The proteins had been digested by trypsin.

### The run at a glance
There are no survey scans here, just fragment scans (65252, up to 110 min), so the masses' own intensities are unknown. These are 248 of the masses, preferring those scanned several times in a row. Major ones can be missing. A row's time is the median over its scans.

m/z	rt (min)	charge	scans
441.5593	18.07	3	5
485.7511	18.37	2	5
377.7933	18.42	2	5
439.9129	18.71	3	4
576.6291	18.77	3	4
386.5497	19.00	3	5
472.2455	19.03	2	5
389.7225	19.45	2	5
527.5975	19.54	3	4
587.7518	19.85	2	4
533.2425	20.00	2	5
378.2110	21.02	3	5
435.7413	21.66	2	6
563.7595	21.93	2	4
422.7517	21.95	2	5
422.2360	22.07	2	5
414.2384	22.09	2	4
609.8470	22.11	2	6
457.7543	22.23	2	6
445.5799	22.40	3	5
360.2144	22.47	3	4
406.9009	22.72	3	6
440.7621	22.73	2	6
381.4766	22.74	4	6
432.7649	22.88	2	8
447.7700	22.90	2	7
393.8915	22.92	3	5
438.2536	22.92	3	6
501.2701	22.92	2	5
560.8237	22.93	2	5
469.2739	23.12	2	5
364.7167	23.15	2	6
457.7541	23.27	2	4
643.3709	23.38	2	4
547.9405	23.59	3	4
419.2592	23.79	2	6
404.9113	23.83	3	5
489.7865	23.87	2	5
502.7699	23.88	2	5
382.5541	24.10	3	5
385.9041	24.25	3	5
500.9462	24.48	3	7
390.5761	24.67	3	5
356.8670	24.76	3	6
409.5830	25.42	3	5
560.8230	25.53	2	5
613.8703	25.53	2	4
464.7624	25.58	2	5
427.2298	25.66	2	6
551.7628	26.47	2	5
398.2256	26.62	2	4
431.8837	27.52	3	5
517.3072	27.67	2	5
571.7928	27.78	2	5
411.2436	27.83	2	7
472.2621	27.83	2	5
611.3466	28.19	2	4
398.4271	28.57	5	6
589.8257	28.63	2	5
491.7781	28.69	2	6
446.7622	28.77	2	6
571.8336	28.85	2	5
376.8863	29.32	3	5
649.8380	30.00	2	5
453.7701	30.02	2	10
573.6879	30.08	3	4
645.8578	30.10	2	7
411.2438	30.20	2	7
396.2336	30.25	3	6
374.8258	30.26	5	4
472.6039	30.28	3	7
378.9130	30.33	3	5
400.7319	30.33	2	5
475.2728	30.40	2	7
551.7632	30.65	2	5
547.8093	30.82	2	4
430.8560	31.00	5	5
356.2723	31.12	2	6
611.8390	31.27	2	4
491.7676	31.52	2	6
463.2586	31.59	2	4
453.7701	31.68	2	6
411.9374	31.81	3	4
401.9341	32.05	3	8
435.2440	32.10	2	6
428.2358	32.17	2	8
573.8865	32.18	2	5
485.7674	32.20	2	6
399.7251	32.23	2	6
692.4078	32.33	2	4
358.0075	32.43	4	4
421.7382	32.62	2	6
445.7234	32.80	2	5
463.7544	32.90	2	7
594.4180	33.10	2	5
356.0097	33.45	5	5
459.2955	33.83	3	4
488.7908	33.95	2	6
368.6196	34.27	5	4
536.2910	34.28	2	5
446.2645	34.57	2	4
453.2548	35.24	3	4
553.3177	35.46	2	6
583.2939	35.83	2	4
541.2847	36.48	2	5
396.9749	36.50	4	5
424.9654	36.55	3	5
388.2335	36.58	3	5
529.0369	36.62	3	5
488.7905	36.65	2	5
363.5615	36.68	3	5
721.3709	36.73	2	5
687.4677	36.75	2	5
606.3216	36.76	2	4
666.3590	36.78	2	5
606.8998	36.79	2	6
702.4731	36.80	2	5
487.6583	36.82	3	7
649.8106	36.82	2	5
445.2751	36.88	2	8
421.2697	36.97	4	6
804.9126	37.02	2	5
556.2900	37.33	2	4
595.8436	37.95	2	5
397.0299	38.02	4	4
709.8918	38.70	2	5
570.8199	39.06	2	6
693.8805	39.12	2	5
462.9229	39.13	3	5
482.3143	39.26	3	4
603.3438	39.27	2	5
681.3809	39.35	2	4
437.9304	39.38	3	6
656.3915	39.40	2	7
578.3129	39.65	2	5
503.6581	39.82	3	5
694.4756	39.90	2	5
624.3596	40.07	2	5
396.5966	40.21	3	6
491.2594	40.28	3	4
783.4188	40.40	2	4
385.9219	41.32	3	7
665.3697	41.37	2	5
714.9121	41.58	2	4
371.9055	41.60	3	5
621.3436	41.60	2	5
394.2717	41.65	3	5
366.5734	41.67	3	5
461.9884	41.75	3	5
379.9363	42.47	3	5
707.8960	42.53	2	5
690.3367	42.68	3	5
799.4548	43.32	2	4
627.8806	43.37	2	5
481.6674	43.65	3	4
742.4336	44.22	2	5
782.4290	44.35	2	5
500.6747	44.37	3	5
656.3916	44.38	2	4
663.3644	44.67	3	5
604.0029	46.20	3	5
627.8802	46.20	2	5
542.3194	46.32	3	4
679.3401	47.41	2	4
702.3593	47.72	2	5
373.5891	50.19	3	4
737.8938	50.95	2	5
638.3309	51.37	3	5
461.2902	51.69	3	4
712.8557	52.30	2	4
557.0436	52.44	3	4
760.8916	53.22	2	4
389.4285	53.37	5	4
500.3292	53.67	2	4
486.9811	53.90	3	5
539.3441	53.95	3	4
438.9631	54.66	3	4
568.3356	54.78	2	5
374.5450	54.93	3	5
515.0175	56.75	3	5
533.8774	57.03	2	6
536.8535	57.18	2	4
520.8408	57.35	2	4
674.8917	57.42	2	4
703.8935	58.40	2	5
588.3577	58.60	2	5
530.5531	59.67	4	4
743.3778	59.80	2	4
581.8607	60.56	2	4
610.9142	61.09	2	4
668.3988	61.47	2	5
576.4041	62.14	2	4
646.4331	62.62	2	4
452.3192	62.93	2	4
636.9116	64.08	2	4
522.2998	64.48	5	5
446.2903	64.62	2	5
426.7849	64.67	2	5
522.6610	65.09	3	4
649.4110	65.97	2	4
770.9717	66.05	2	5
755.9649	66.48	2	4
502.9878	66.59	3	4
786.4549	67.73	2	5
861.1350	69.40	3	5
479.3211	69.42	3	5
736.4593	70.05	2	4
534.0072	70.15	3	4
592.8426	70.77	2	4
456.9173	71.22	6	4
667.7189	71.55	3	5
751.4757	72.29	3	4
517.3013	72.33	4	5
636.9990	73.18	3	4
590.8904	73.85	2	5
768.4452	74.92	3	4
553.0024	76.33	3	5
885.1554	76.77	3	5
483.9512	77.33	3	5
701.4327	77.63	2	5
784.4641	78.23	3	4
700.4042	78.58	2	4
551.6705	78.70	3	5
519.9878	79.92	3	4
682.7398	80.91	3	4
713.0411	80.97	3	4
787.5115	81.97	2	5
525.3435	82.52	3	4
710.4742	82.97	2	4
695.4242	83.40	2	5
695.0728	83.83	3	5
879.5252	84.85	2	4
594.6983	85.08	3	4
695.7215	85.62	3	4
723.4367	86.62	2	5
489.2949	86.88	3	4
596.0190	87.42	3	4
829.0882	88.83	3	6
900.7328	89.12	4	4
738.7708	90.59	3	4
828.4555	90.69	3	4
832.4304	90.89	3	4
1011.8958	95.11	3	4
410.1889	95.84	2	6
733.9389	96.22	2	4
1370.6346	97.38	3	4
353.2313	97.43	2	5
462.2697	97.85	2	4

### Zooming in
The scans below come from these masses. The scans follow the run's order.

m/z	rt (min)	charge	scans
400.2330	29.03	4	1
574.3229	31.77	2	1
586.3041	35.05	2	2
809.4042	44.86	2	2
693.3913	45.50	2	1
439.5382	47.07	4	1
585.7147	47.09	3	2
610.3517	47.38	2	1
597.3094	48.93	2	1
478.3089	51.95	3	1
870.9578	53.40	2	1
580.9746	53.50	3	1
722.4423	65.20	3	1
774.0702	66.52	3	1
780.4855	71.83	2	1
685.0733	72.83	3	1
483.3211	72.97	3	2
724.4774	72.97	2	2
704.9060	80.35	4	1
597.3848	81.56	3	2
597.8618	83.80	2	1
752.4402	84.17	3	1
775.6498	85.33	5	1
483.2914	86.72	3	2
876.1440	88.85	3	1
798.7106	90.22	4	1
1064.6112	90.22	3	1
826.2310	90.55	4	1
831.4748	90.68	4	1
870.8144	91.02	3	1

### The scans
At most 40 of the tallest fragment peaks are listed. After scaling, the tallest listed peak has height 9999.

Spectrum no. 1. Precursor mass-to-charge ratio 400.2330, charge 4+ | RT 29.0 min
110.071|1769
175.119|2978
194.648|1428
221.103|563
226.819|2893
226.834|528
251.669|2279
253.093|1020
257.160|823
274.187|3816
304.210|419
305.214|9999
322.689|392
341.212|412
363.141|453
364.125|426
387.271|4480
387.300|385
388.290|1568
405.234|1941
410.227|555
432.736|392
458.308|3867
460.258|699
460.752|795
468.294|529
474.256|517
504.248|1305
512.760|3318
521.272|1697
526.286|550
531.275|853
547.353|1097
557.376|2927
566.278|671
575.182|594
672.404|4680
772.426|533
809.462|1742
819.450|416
Likeliest peptide: K[TMTpro]NNQHDVAIVR (prob. 0.70) / [TMTpro]-KNNQHDVAIVR (prob. 0.25)
Peak annotations, assuming the first: 110.071 = imm(H), 175.119 = y1, 253.093 = int(HD), 257.160 = y2-17, 274.187 = y2, 305.214 = intact tag, 322.689 = b3-17^2+, 387.271 = y3, 405.234 = y7^2+, 458.308 = y4, 460.258 = y8-18^2+, 460.752 = y8-17^2+, 512.760 = b6-17^2+, 521.272 = b6^2+, 526.286 = y9^2+, 547.353 = b2, 557.376 = y5, 672.404 = y6, 772.426 = b4-17, 809.462 = y7

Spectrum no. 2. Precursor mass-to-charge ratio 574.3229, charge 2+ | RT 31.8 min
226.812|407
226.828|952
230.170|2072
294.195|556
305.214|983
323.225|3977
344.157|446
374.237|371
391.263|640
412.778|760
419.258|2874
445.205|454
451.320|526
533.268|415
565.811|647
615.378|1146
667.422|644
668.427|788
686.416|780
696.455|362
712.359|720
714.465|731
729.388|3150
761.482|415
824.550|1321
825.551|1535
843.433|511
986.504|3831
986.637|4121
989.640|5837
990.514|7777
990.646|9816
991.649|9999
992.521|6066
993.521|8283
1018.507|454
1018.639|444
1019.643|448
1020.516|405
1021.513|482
Likeliest peptide: [TMTpro]-NPVATGER (prob. 0.90)
Peak annotations: 305.214 = intact tag, 344.157 = y3-17, 391.263 = a1, 419.258 = b1, 445.205 = y4-17, 533.268 = y5, 565.811 = precursor-17^2+, 615.378 = b3, 686.416 = b4, 712.359 = y7-17, 729.388 = y7

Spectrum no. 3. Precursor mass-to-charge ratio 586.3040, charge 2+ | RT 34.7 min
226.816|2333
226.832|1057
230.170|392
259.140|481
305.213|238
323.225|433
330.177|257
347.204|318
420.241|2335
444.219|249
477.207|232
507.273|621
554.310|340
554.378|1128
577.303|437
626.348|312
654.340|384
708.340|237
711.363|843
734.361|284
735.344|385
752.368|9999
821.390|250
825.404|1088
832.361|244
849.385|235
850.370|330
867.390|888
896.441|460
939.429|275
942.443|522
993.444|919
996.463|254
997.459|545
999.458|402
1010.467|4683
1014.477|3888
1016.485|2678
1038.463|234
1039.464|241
Likeliest peptide: [TMTpro]-N[Deamidated]SFGNATR (prob. 0.99)
Peak annotations: 259.140 = y2-17, 305.213 = intact tag, 330.177 = y3-17, 347.204 = y3, 420.241 = b1, 444.219 = y4-17, 507.273 = b2, 577.303 = precursor-18^2+, 626.348 = a3, 654.340 = b3, 711.363 = b4, 734.361 = y7-18, 735.344 = y7-17, 752.368 = y7, 825.404 = b5, 896.441 = b6

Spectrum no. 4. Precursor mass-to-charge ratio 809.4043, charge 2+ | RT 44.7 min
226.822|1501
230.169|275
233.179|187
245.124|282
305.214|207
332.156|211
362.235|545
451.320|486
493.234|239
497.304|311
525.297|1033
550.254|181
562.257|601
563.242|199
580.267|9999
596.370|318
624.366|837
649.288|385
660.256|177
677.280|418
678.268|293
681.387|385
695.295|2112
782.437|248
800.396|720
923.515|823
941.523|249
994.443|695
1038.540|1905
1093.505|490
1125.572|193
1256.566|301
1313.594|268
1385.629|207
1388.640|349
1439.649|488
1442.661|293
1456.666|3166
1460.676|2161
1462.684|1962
Likeliest peptide: [TMTpro]-GYVGEIN[Deamidated]SGSSSR (prob. 0.99)
Peak annotations: 245.124 = y2-17, 305.214 = intact tag, 332.156 = y3-17, 362.235 = b1, 493.234 = y5, 497.304 = a2, 525.297 = b2, 562.257 = y6-18, 563.242 = y6-17, 580.267 = y6, 596.370 = a3, 624.366 = b3, 677.280 = y7-18, 678.268 = y7-17, 681.387 = b4, 695.295 = y7, 800.396 = precursor-18^2+, 923.515 = b6, 994.443 = y10, 1038.540 = b7, 1093.505 = y11, 1125.572 = b8, 1256.566 = y12

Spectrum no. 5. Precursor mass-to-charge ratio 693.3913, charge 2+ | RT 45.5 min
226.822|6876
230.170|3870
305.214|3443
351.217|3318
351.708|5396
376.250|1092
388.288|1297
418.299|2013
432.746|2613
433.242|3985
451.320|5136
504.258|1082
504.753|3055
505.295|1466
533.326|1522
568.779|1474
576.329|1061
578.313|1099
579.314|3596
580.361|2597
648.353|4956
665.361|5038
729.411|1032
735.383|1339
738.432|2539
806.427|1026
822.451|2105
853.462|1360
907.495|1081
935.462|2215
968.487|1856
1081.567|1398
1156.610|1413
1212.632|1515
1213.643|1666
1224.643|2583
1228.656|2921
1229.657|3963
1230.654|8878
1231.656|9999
Likeliest peptide: [TMTpro]-LDDSAEK[TMTpro] (prob. 0.99)
Peak annotations: 305.214 = intact tag, 418.299 = b1, 451.320 = y1, 533.326 = b2, 580.361 = y2, 648.353 = b3, 735.383 = b4, 738.432 = y4, 806.427 = b5, 853.462 = y5, 935.462 = b6, 968.487 = y6

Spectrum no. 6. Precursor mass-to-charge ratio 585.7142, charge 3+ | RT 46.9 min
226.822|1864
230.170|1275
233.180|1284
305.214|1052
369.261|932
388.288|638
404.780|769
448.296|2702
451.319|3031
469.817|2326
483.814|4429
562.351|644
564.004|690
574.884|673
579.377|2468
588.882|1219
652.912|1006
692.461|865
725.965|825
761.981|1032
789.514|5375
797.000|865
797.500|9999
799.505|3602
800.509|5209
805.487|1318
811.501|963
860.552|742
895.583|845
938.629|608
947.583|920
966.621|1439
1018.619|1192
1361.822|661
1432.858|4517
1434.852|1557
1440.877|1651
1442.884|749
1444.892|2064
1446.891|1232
Likeliest peptide: [TMTpro]-K[TMTpro]ASAPLQK[TMTpro] (prob. 0.99)
Peak annotations: 305.214 = intact tag, 369.261 = b1^2+, 404.780 = b2^2+, 448.296 = b3^2+, 451.319 = y1, 483.814 = b4^2+, 562.351 = y2-17, 579.377 = y2, 588.882 = b6^2+, 652.912 = b7^2+, 692.461 = y3, 789.514 = y4, 860.552 = y5, 895.583 = b3, 938.629 = a4, 947.583 = y6, 966.621 = b4, 1018.619 = y7

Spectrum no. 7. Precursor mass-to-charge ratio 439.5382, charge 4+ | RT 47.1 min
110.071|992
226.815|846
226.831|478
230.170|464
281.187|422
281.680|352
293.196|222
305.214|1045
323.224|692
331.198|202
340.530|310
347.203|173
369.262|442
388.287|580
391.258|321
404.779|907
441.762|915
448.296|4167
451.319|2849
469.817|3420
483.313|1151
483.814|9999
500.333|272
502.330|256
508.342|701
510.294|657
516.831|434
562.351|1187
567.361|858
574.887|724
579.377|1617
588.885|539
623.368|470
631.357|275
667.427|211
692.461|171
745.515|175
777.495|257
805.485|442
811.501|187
Same neutral mass as scan 6, at another charge and at about the same time. Shared peaks include scan 6's b1^2+, b2^2+, b3^2+, b4^2+, b6^2+, y1, y2 and y3.
Likeliest peptide: [TMTpro]-K[TMTpro]ASAPLQK[TMTpro] (prob. 0.99)
Peak annotations: 281.680 = y2-17^2+, 305.214 = intact tag, 369.262 = b1^2+, 404.779 = b2^2+, 448.296 = b3^2+, 451.319 = y1, 483.814 = b4^2+, 562.351 = y2-17, 579.377 = y2, 588.885 = b6^2+, 692.461 = y3

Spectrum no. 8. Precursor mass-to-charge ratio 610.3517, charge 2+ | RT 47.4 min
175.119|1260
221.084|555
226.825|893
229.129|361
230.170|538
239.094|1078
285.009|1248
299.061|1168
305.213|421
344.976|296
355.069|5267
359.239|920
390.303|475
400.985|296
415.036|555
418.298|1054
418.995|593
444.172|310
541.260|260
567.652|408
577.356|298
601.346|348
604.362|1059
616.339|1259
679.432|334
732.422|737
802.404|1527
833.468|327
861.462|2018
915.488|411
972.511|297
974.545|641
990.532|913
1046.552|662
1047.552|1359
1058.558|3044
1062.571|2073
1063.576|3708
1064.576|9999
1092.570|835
Likeliest peptide: [TMTpro]-IGEQELAR (prob. 0.99)
Peak annotations: 175.119 = y1, 229.129 = y2-17, 305.213 = intact tag, 359.239 = y3, 390.303 = a1, 418.298 = b1, 444.172 = int(GEQE), 601.346 = precursor-18^2+, 604.362 = b3, 616.339 = y5, 732.422 = b4, 802.404 = y7, 833.468 = a5, 861.462 = b5, 974.545 = b6

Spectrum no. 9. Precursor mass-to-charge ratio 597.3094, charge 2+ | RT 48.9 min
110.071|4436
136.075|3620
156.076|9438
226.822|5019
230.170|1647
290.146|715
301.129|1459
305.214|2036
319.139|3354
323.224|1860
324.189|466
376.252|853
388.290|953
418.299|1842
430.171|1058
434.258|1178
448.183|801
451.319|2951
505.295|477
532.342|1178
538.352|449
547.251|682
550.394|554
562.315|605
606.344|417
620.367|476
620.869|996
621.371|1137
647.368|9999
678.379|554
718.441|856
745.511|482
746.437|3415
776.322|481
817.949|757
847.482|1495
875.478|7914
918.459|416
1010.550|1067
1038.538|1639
Likeliest peptide: [TMTpro]-LNDVEYH (prob. 0.99)
Peak annotations: 110.071 = imm(H), 136.075 = imm(Y), 156.076 = y1, 301.129 = y2-18, 305.214 = intact tag, 319.139 = y2, 418.299 = b1, 430.171 = y3-18, 448.183 = y3, 532.342 = b2, 547.251 = y4, 647.368 = b3, 718.441 = a4, 746.437 = b4, 776.322 = y6, 847.482 = a5, 875.478 = b5, 1010.550 = a6, 1038.538 = b6

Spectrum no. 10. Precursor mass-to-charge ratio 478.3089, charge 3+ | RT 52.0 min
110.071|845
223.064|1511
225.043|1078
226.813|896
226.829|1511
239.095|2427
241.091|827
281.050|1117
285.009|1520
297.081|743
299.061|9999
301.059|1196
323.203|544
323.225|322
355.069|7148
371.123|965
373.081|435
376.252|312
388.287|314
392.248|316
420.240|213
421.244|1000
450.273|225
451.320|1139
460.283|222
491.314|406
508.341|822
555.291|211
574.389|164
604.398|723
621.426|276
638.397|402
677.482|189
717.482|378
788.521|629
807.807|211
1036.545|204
Likeliest peptide: [TMTpro]-SVLLAHGK[TMTpro] (prob. 0.90)
Peak annotations: 110.071 = imm(H), 323.203 = y3^2+, 392.248 = b1, 451.320 = y1, 491.314 = b2, 508.341 = y2, 604.398 = b3, 717.482 = b4, 788.521 = b5

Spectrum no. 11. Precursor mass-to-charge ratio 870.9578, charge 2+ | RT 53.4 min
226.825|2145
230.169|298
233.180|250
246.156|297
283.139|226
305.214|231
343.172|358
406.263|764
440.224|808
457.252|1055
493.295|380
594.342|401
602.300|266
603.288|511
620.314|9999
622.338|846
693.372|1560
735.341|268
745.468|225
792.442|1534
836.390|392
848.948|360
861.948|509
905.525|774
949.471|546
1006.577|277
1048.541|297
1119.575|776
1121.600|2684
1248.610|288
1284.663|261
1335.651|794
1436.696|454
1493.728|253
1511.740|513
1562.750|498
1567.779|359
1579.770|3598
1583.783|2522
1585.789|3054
Likeliest peptide: [TMTpro]-TSEAVLTDYPNAR (prob. 0.99)
Peak annotations: 246.156 = y2, 283.139 = int(PNA), 305.214 = intact tag, 343.172 = y3-17, 406.263 = b1, 440.224 = y4-17, 457.252 = y4, 493.295 = b2, 594.342 = a3, 603.288 = y5-17, 620.314 = y5, 622.338 = b3, 693.372 = b4, 735.341 = y6, 792.442 = b5, 836.390 = y7, 861.948 = precursor-18^2+, 905.525 = b6, 949.471 = y8, 1006.577 = b7, 1048.541 = y9, 1119.575 = y10, 1121.600 = b8, 1248.610 = y11, 1284.663 = b9, 1335.651 = y12

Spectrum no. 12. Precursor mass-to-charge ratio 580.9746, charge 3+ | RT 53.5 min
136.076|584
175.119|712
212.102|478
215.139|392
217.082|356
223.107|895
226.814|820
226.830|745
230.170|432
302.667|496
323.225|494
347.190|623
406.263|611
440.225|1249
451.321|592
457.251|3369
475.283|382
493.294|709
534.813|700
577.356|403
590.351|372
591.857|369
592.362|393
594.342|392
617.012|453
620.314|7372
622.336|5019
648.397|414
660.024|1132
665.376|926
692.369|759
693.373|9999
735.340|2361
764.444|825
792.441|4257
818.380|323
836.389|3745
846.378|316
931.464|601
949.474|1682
The same neutral mass as scan 11, in a different charge state and at about the same time. The peaks in common include scan 11's b3, b4, b5, y4, y5, y6, y7 and y8.
Likeliest peptide: [TMTpro]-TSEAVLTDYPNAR (prob. 0.99)
Peak annotations: 136.076 = imm(Y), 175.119 = y1, 212.102 = int(PN), 215.139 = int(LT), 217.082 = int(SE), 406.263 = b1, 440.225 = y4-17, 457.251 = y4, 475.283 = b2-18, 493.294 = b2, 594.342 = a3, 620.314 = y5, 622.336 = b3, 665.376 = a4, 693.373 = b4, 735.340 = y6, 764.444 = a5, 792.441 = b5, 818.380 = y7-18, 836.389 = y7, 931.464 = y8-18, 949.474 = y8

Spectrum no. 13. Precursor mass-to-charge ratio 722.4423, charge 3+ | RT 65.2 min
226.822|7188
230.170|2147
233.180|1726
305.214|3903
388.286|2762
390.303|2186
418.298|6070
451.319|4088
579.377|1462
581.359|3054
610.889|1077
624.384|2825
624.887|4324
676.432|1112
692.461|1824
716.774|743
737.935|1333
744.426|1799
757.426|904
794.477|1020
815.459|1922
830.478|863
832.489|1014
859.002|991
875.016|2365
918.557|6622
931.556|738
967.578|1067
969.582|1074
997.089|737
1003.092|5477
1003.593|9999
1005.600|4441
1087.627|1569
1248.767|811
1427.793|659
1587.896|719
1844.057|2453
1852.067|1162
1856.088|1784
Likeliest peptide: [TMTpro]-IYYAK[TMTpro]PELQK[TMTpro] (prob. 0.50) / [TMTpro]-IYYAK[TMTpro]PEIQK[TMTpro] (prob. 0.50)
Peak annotations, assuming the first: 305.214 = intact tag, 390.303 = a1, 418.298 = b1, 451.319 = y1, 579.377 = y2, 581.359 = b2, 624.384 = b5^2+, 624.887 = b5^2+ isotope, 692.461 = y3, 744.426 = b3, 815.459 = b4, 918.557 = y5

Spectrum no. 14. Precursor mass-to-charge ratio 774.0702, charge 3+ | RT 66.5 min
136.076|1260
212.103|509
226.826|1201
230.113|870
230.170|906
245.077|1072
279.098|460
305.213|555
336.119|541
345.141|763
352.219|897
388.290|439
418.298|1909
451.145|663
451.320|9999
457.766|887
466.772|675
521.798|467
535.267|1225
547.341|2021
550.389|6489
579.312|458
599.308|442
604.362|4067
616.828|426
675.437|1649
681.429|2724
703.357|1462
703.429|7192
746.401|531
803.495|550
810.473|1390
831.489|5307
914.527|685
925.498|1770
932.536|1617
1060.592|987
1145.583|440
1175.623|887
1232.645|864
Likeliest peptide: [TMTpro]-LEGVQTQDGYDEMVK[TMTpro] (prob. 0.99)
Peak annotations: 136.076 = imm(Y), 212.103 = int(QT-18), 230.113 = int(QT), 245.077 = int(DE), 279.098 = int(YD), 305.213 = intact tag, 336.119 = int(DGY), 345.141 = int(TQD), 418.298 = b1, 451.145 = int(DGYD), 451.320 = y1, 547.341 = b2, 550.389 = y2, 604.362 = b3, 675.437 = a4, 681.429 = y3, 703.429 = b4, 803.495 = a5, 810.473 = y4, 831.489 = b5, 914.527 = b6-18, 925.498 = y5, 932.536 = b6, 1060.592 = b7, 1145.583 = y7, 1175.623 = b8, 1232.645 = b9

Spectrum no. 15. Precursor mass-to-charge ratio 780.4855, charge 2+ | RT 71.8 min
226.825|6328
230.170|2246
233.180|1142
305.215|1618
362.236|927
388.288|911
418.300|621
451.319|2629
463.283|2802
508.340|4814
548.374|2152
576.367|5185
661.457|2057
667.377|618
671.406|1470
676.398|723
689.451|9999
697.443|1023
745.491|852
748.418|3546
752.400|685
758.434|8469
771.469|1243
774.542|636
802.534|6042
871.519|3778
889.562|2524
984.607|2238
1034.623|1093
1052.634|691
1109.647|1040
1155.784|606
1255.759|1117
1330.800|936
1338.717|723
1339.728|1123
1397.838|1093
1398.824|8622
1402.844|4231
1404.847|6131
Likeliest peptide: [TMTpro]-GTLLISYGK[TMTpro] (prob. 0.99)
Peak annotations: 305.215 = intact tag, 362.236 = b1, 451.319 = y1, 463.283 = b2, 508.340 = y2, 548.374 = a3, 576.367 = b3, 661.457 = a4, 671.406 = y3, 689.451 = b4, 758.434 = y4, 774.542 = a5, 802.534 = b5, 871.519 = y5, 889.562 = b6, 984.607 = y6, 1034.623 = b7-18, 1052.634 = b7, 1109.647 = b8

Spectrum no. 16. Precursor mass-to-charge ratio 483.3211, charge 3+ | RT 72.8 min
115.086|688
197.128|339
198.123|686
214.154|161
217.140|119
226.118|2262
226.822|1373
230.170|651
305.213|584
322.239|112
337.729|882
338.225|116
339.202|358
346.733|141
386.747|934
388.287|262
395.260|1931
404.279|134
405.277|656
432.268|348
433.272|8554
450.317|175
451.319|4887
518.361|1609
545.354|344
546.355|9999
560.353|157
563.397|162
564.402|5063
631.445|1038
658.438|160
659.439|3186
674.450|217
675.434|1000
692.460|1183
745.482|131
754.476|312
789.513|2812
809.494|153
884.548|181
Likeliest peptide: [TMTpro]-QLIPQLK[TMTpro] (prob. 0.99)
Peak annotations: 198.123 = int(PQ-28), 226.118 = int(PQ), 305.213 = intact tag, 339.202 = int(IPQ), 346.733 = y3^2+, 386.747 = y4-17^2+, 395.260 = y4^2+, 405.277 = a1, 433.272 = b1, 451.319 = y1, 518.361 = a2, 546.355 = b2, 564.402 = y2, 631.445 = a3, 659.439 = b3, 674.450 = y3-18, 675.434 = y3-17, 692.460 = y3, 789.513 = y4, 884.548 = b5

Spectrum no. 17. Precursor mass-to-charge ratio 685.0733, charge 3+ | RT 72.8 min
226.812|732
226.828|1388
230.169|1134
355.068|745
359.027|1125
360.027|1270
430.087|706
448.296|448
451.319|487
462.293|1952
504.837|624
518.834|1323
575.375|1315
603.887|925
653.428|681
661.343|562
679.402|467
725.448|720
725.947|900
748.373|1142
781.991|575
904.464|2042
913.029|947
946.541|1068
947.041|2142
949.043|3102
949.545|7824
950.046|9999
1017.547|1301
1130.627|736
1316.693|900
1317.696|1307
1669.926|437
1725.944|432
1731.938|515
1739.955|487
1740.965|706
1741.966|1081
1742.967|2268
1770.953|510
Likeliest peptide: [TMTpro]-K[TMTpro]GEILGVSGLMGAGR (prob. 0.99)
Peak annotations: 462.293 = b3^2+, 518.834 = b4^2+, 575.375 = b5^2+, 603.887 = b6^2+, 661.343 = y7, 679.402 = precursor-17^3+, 725.448 = b9^2+, 725.947 = b9^2+ isotope, 748.373 = y8, 781.991 = b10^2+, 904.464 = y10, 1017.547 = y11, 1130.627 = y12, 1316.693 = y14, 1317.696 = y14 isotope

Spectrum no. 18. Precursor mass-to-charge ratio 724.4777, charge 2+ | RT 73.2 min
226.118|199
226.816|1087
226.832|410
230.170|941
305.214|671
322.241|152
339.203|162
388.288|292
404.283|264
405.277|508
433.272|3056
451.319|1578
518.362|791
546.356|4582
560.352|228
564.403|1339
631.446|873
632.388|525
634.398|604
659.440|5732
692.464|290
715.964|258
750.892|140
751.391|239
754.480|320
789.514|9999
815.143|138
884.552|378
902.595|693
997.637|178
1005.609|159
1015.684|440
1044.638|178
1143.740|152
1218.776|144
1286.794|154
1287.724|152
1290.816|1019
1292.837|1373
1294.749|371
The same neutral mass as scan 16, in a different charge state and at about the same time. Recurring here: that scan's b1, b2, b3, b5, y1, y2, y3 and y4.
Likeliest peptide: [TMTpro]-QLIPQLK[TMTpro] (prob. 0.99)
Peak annotations: 226.118 = int(PQ), 305.214 = intact tag, 339.203 = int(IPQ), 405.277 = a1, 433.272 = b1, 451.319 = y1, 518.362 = a2, 546.356 = b2, 564.403 = y2, 631.446 = a3, 659.440 = b3, 692.464 = y3, 715.964 = precursor-17^2+, 789.514 = y4, 884.552 = b5, 902.595 = y5, 997.637 = b6, 1015.684 = y6

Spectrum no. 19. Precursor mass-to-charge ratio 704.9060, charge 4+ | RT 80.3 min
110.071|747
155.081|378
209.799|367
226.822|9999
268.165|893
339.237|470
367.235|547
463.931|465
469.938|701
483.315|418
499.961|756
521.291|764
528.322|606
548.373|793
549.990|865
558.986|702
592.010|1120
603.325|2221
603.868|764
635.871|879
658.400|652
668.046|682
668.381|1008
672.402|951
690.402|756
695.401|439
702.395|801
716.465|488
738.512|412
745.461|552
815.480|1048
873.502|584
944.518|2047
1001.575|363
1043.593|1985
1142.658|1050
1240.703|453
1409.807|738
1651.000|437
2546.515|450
Likeliest peptide: [TMTpro]-DK[TMTpro]LM[Oxidation]ASHPGLVVELVPMVTR (prob. 0.99)
Peak annotations: 110.071 = imm(H), 155.081 = int(PG), 268.165 = int(PGL), 367.235 = int(PGLV), 469.938 = b7^3+, 483.315 = b3^2+, 521.291 = b9^3+, 558.986 = b10^3+, 592.010 = b11^3+, 603.325 = y5, 635.871 = b6^2+, 668.046 = b13^3+, 668.381 = b13^3+ isotope, 695.401 = b7-18^2+, 702.395 = y6, 815.480 = y7, 944.518 = y8, 1001.575 = b13^2+, 1043.593 = y9, 1142.658 = y10, 1409.807 = y13

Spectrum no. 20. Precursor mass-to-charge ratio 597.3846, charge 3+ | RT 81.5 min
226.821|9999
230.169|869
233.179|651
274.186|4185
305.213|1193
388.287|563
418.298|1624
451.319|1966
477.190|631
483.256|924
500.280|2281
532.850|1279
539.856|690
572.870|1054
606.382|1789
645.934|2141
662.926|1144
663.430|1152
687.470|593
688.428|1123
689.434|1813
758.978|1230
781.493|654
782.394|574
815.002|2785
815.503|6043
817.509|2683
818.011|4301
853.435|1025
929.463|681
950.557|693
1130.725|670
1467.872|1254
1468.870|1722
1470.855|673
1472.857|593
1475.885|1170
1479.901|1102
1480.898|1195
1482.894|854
Likeliest peptide: [TMTpro]-LIDK[TMTpro]LVPEVR (prob. 0.98)
Peak annotations: 274.186 = y2, 305.213 = intact tag, 418.298 = b1, 483.256 = y4-17, 500.280 = y4, 539.856 = b4^2+, 572.870 = y7^2+, 645.934 = b6^2+, 758.978 = b8^2+

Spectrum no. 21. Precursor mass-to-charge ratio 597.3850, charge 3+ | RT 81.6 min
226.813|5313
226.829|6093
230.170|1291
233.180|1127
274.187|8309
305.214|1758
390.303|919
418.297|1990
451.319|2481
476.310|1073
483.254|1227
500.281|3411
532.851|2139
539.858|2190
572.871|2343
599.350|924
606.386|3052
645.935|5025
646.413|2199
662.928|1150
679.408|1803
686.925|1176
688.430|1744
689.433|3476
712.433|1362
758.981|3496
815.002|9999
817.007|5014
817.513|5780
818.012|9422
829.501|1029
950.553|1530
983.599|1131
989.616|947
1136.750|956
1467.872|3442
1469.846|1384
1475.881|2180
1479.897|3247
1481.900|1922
The same precursor as scan 20 and at about the same time. Recurring here: scan 20's b1, b4^2+, b6^2+, b8^2+, y2, y4 and y7^2+.
Likeliest peptide: [TMTpro]-LIDK[TMTpro]LVPEVR (prob. 0.99)
Peak annotations: 274.187 = y2, 305.214 = intact tag, 390.303 = a1, 418.297 = b1, 483.254 = y4-17, 500.281 = y4, 539.858 = b4^2+, 572.871 = y7^2+, 599.350 = y5, 645.935 = b6^2+, 646.413 = b3, 686.925 = y9^2+, 712.433 = y6, 758.981 = b8^2+

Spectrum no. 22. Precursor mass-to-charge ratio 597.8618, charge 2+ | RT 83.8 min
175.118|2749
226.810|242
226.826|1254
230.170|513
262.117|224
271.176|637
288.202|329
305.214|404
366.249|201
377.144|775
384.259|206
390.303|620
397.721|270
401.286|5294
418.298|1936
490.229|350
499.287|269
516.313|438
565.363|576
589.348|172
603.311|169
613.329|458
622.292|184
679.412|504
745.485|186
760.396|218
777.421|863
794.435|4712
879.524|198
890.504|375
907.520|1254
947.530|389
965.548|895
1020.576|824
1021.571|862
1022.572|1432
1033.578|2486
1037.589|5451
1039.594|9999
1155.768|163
Likeliest peptide: [TMTpro]-IFNDLLR (prob. 0.99)
Peak annotations: 175.118 = y1, 262.117 = int(FN), 271.176 = y2-17, 288.202 = y2, 305.214 = intact tag, 377.144 = int(FND), 384.259 = y3-17, 390.303 = a1, 401.286 = y3, 418.298 = b1, 490.229 = int(FNDL), 499.287 = y4-17, 516.313 = y4, 565.363 = b2, 589.348 = precursor-17^2+, 613.329 = y5-17, 679.412 = b3, 760.396 = y6-17, 777.421 = y6, 794.435 = b4, 879.524 = a5, 907.520 = b5

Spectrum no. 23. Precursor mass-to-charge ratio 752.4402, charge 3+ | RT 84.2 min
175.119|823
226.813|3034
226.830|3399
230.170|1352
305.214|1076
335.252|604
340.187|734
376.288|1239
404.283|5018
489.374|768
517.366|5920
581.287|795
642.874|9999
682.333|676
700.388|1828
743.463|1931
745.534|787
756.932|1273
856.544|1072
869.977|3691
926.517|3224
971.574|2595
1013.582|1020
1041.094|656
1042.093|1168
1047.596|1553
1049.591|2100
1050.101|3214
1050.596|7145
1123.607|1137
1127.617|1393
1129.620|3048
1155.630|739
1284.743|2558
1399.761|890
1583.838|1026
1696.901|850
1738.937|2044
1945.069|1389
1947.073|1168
Likeliest peptide: [TMTpro]-VLPELN[Deamidated]GK[TMTpro]LTGMAFR (prob. 0.99)
Peak annotations: 175.119 = y1, 305.214 = intact tag, 340.187 = int(LPE), 376.288 = a1, 404.283 = b1, 489.374 = a2, 517.366 = b2, 581.287 = y5, 642.874 = y9^2+, 682.333 = y6, 700.388 = y10^2+, 743.463 = b4, 756.932 = y11^2+, 856.544 = b5, 869.977 = y13^2+, 926.517 = y14^2+, 971.574 = b6, 1041.094 = b14^2+, 1284.743 = y9, 1399.761 = y10, 1738.937 = y13

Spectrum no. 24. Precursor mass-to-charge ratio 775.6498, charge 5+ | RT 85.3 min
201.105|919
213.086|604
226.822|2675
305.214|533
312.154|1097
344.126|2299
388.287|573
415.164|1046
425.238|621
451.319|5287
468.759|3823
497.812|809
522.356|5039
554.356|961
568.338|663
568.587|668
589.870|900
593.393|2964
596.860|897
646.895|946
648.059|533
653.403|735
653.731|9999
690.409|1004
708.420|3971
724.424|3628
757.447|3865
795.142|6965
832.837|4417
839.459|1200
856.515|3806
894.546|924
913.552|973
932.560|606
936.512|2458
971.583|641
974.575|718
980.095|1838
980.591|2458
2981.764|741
Likeliest peptide: [TMTpro]-K[TMTpro]GAELANSFK[TMTpro]PDVIIALGGGSPMDAAK[TMTpro] (prob. 0.99)
Peak annotations: 213.086 = int(PD), 305.214 = intact tag, 312.154 = int(PDV), 344.126 = int(PMD), 415.164 = int(PMDA), 425.238 = int(PDVI), 451.319 = y1, 468.759 = y6^2+, 497.812 = b4^2+, 522.356 = y2, 554.356 = b5^2+, 589.870 = b6^2+, 593.393 = y3, 646.895 = b7^2+, 653.731 = b10^3+, 690.409 = b8^2+, 708.420 = y4, 724.424 = b12^3+, 757.447 = b13^3+, 795.142 = b14^3+, 832.837 = b15^3+, 839.459 = y5, 856.515 = b16^3+, 936.512 = y6, 971.583 = b10-17^2+, 980.095 = b10^2+, 980.591 = b10^2+ isotope

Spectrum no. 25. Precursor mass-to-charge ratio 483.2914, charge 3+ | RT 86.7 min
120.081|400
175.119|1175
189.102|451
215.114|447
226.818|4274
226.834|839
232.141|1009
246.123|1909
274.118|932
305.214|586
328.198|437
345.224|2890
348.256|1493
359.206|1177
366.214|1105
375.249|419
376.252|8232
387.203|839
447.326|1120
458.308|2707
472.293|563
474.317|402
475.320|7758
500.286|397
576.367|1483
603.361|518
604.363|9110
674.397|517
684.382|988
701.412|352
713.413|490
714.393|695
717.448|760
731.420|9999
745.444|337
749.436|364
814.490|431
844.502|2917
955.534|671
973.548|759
Likeliest peptide: [TMTpro]-AVEIGS[Dehydrated]FLLGR (prob. 0.85)
Peak annotations: 120.081 = imm(F), 175.119 = y1, 215.114 = y2-17, 232.141 = y2, 274.118 = int(GS[Dehydrated]F), 305.214 = intact tag, 328.198 = y3-17, 345.224 = y3, 348.256 = a1, 366.214 = y7^2+, 376.252 = b1, 387.203 = int(IGS[Dehydrated]F), 447.326 = a2, 458.308 = y4, 475.320 = b2, 576.367 = a3, 604.363 = b3, 674.397 = y6, 713.413 = y7-18, 714.393 = y7-17, 717.448 = b4, 731.420 = y7, 844.502 = y8, 955.534 = y9-18, 973.548 = y9

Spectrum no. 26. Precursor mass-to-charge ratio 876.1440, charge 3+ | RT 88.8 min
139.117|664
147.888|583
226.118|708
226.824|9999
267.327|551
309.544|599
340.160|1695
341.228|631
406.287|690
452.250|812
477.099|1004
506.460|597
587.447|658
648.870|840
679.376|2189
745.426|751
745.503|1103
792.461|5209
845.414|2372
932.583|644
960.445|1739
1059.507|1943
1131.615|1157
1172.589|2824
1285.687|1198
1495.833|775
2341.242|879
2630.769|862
Likeliest peptide: [TMTpro]-M[Oxidation]VQIPQNPLILVDGSSYLYR (prob. 0.90)
Peak annotations: 226.118 = int(PQ), 340.160 = int(PQN), 452.250 = b1, 679.376 = b3, 792.461 = b4, 845.414 = y7, 960.445 = y8, 1059.507 = y9, 1131.615 = b7, 1172.589 = y10, 1285.687 = y11, 1495.833 = y13

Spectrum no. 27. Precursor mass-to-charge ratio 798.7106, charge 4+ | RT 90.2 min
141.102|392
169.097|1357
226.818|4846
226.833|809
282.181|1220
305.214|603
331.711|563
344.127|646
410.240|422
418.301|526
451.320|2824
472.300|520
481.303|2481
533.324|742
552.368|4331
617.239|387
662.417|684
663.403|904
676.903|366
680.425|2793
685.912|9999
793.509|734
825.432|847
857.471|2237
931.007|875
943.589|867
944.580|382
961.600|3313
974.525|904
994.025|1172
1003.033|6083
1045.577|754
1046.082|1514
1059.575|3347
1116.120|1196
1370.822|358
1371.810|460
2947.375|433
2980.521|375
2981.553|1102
Likeliest peptide: [TMTpro]-LDYELK[TMTpro]PMDFSGIIPALQTK[TMTpro] (prob. 0.99)
Peak annotations: 141.102 = int(PA-28), 169.097 = int(PA), 282.181 = int(IPA), 305.214 = intact tag, 331.711 = y3-18^2+, 344.127 = int(PMD), 410.240 = int(PALQ), 418.301 = b1, 451.320 = y1, 472.300 = y6-18^2+, 481.303 = y6^2+, 533.324 = b2, 552.368 = y2, 662.417 = y3-18, 663.403 = y3-17, 676.903 = b6-18^2+, 680.425 = y3, 685.912 = b6^2+, 793.509 = y4, 825.432 = b4, 857.471 = b9^2+, 931.007 = b10^2+, 943.589 = y6-18, 944.580 = y6-17, 961.600 = y6, 974.525 = b11^2+, 994.025 = b12-18^2+, 1003.033 = b12^2+, 1059.575 = b13^2+, 1116.120 = b14^2+, 1370.822 = b6

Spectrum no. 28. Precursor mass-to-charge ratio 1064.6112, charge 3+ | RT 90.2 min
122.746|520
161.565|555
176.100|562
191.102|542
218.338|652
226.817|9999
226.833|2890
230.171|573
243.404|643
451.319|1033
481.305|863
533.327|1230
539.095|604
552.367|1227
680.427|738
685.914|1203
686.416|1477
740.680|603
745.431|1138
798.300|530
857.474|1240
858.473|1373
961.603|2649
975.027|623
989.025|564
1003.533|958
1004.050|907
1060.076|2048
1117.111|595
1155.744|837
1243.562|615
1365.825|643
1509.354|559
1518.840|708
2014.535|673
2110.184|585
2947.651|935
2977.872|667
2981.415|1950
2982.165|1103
Same neutral mass as scan 27, in a different charge state and at about the same time. The peaks in common include scan 27's b2, b6^2+, b9^2+, y1, y2, y3, y6 and y6^2+.
Likeliest peptide: [TMTpro]-LDYELK[TMTpro]PMDFSGIIPALQTK[TMTpro] (prob. 0.90)
Peak annotations: 451.319 = y1, 481.305 = y6^2+, 533.327 = b2, 552.367 = y2, 680.427 = y3, 685.914 = b6^2+, 686.416 = b6^2+ isotope, 857.474 = b9^2+, 961.603 = y6

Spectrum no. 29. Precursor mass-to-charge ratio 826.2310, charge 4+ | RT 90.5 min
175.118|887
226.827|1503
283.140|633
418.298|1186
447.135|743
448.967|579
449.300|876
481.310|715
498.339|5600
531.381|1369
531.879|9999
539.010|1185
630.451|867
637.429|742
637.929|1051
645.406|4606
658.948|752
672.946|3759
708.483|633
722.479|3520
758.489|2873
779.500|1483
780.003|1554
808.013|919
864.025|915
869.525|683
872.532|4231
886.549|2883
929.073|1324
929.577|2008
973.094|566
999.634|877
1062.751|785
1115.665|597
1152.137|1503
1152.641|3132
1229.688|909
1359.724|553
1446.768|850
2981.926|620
Likeliest peptide: [TMTpro]-LIVK[TMTpro]PNAVNGELSEDDIQLFPLLR (prob. 0.99)
Peak annotations: 175.118 = y1, 283.140 = int(PNA), 418.298 = b1, 447.135 = int(SEDD), 481.310 = y4-17, 498.339 = y4, 531.381 = b2, 531.879 = b4^2+, 630.451 = b3, 637.429 = b6^2+, 637.929 = b6^2+ isotope, 645.406 = y5, 672.946 = b7^2+, 722.479 = b8^2+, 758.489 = y6, 779.500 = b9^2+, 780.003 = b9^2+ isotope, 808.013 = b10^2+, 864.025 = b11-17^2+, 869.525 = y7-17, 872.532 = b11^2+, 886.549 = y7, 929.073 = b12^2+, 929.577 = b12^2+ isotope, 999.634 = y8, 1062.751 = b4, 1152.137 = b16^2+, 1152.641 = b16^2+ isotope, 1229.688 = y10

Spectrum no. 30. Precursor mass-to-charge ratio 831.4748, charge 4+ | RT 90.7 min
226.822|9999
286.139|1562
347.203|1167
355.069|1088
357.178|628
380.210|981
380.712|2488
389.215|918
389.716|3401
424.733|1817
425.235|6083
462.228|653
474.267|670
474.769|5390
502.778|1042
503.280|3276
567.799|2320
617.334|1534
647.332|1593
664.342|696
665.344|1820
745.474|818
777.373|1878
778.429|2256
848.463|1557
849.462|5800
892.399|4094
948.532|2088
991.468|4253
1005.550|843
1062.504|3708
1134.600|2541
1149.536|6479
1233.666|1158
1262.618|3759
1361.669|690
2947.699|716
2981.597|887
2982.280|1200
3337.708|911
Likeliest peptide: [TMTpro]-TLLRRGAAVIIESQFQVADLM[Oxidation]VDLVSR selected as M+2 (prob. 0.40)
Peak annotations: 474.769 = y8^2+, 567.799 = y10^2+, 617.334 = y11^2+, 948.532 = y8, 1134.600 = y10, 1233.666 = y11

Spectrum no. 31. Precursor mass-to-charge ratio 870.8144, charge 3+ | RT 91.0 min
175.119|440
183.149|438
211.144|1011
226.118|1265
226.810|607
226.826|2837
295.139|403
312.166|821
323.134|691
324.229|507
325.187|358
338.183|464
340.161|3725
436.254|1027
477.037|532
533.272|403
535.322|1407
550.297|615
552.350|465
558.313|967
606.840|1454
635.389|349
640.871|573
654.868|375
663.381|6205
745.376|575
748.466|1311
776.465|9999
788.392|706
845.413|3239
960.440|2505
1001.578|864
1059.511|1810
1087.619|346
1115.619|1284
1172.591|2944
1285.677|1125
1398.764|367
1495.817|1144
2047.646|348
Compared with scan 26, the neutral mass is about 15.99 Da lighter. Shared peaks include that scan's y7, y8, y9, y10, y11 and y13. Shifted by that mass: that scan's b1 to 436.254, b3 to 663.381, b4 to 776.465, b7 to 1115.619.
Likeliest peptide: [TMTpro]-MVQIPQNPLILVDGSSYLYR (prob. 0.99)
Peak annotations: 175.119 = y1, 183.149 = int(IP-28), 211.144 = int(IP), 226.118 = int(PQ), 324.229 = int(PLI), 325.187 = int(NPL), 338.183 = y2, 340.161 = int(PQN), 436.254 = b1, 535.322 = b2, 550.297 = int(PQNPL), 635.389 = a3, 663.381 = b3, 748.466 = a4, 776.465 = b4, 788.392 = y6, 845.413 = y7, 960.440 = y8, 1001.578 = b6, 1059.511 = y9, 1087.619 = a7, 1115.619 = b7, 1172.591 = y10, 1285.677 = y11, 1398.764 = y12, 1495.817 = y13

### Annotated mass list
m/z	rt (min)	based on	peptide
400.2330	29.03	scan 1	K[TMTpro]NNQHDVAIVR (site uncertain)
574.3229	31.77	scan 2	[TMTpro]-NPVATGER
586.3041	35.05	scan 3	[TMTpro]-N[Deamidated]SFGNATR
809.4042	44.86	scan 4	[TMTpro]-GYVGEIN[Deamidated]SGSSSR
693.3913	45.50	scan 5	[TMTpro]-LDDSAEK[TMTpro]
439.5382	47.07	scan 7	[TMTpro]-K[TMTpro]ASAPLQK[TMTpro]
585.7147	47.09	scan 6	[TMTpro]-K[TMTpro]ASAPLQK[TMTpro]
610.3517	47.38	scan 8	[TMTpro]-IGEQELAR
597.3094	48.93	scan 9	[TMTpro]-LNDVEYH
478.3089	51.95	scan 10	[TMTpro]-SVLLAHGK[TMTpro]
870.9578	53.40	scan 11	[TMTpro]-TSEAVLTDYPNAR
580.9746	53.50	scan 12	[TMTpro]-TSEAVLTDYPNAR
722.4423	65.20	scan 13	[TMTpro]-IYYAK[TMTpro]PELQK[TMTpro] (I or L uncertain)
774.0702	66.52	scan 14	[TMTpro]-LEGVQTQDGYDEMVK[TMTpro]
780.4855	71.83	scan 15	[TMTpro]-GTLLISYGK[TMTpro]
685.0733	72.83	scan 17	[TMTpro]-K[TMTpro]GEILGVSGLMGAGR
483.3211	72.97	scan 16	[TMTpro]-QLIPQLK[TMTpro]
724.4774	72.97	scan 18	[TMTpro]-QLIPQLK[TMTpro]
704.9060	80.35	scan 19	[TMTpro]-DK[TMTpro]LM[Oxidation]ASHPGLVVELVPMVTR
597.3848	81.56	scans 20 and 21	[TMTpro]-LIDK[TMTpro]LVPEVR
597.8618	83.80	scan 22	[TMTpro]-IFNDLLR
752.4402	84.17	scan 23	[TMTpro]-VLPELN[Deamidated]GK[TMTpro]LTGMAFR
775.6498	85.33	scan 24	[TMTpro]-K[TMTpro]GAELANSFK[TMTpro]PDVIIALGGGSPMDAAK[TMTpro]
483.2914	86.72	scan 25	[TMTpro]-AVEIGS[Dehydrated]FLLGR
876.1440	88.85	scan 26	[TMTpro]-M[Oxidation]VQIPQNPLILVDGSSYLYR
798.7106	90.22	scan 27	[TMTpro]-LDYELK[TMTpro]PMDFSGIIPALQTK[TMTpro]
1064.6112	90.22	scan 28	[TMTpro]-LDYELK[TMTpro]PMDFSGIIPALQTK[TMTpro]
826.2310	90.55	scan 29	[TMTpro]-LIVK[TMTpro]PNAVNGELSEDDIQLFPLLR
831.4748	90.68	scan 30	[TMTpro]-TLLRRGAAVIIESQFQVADLM[Oxidation]VDLVSR selected as M+2 (only a guess)
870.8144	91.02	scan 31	[TMTpro]-MVQIPQNPLILVDGSSYLYR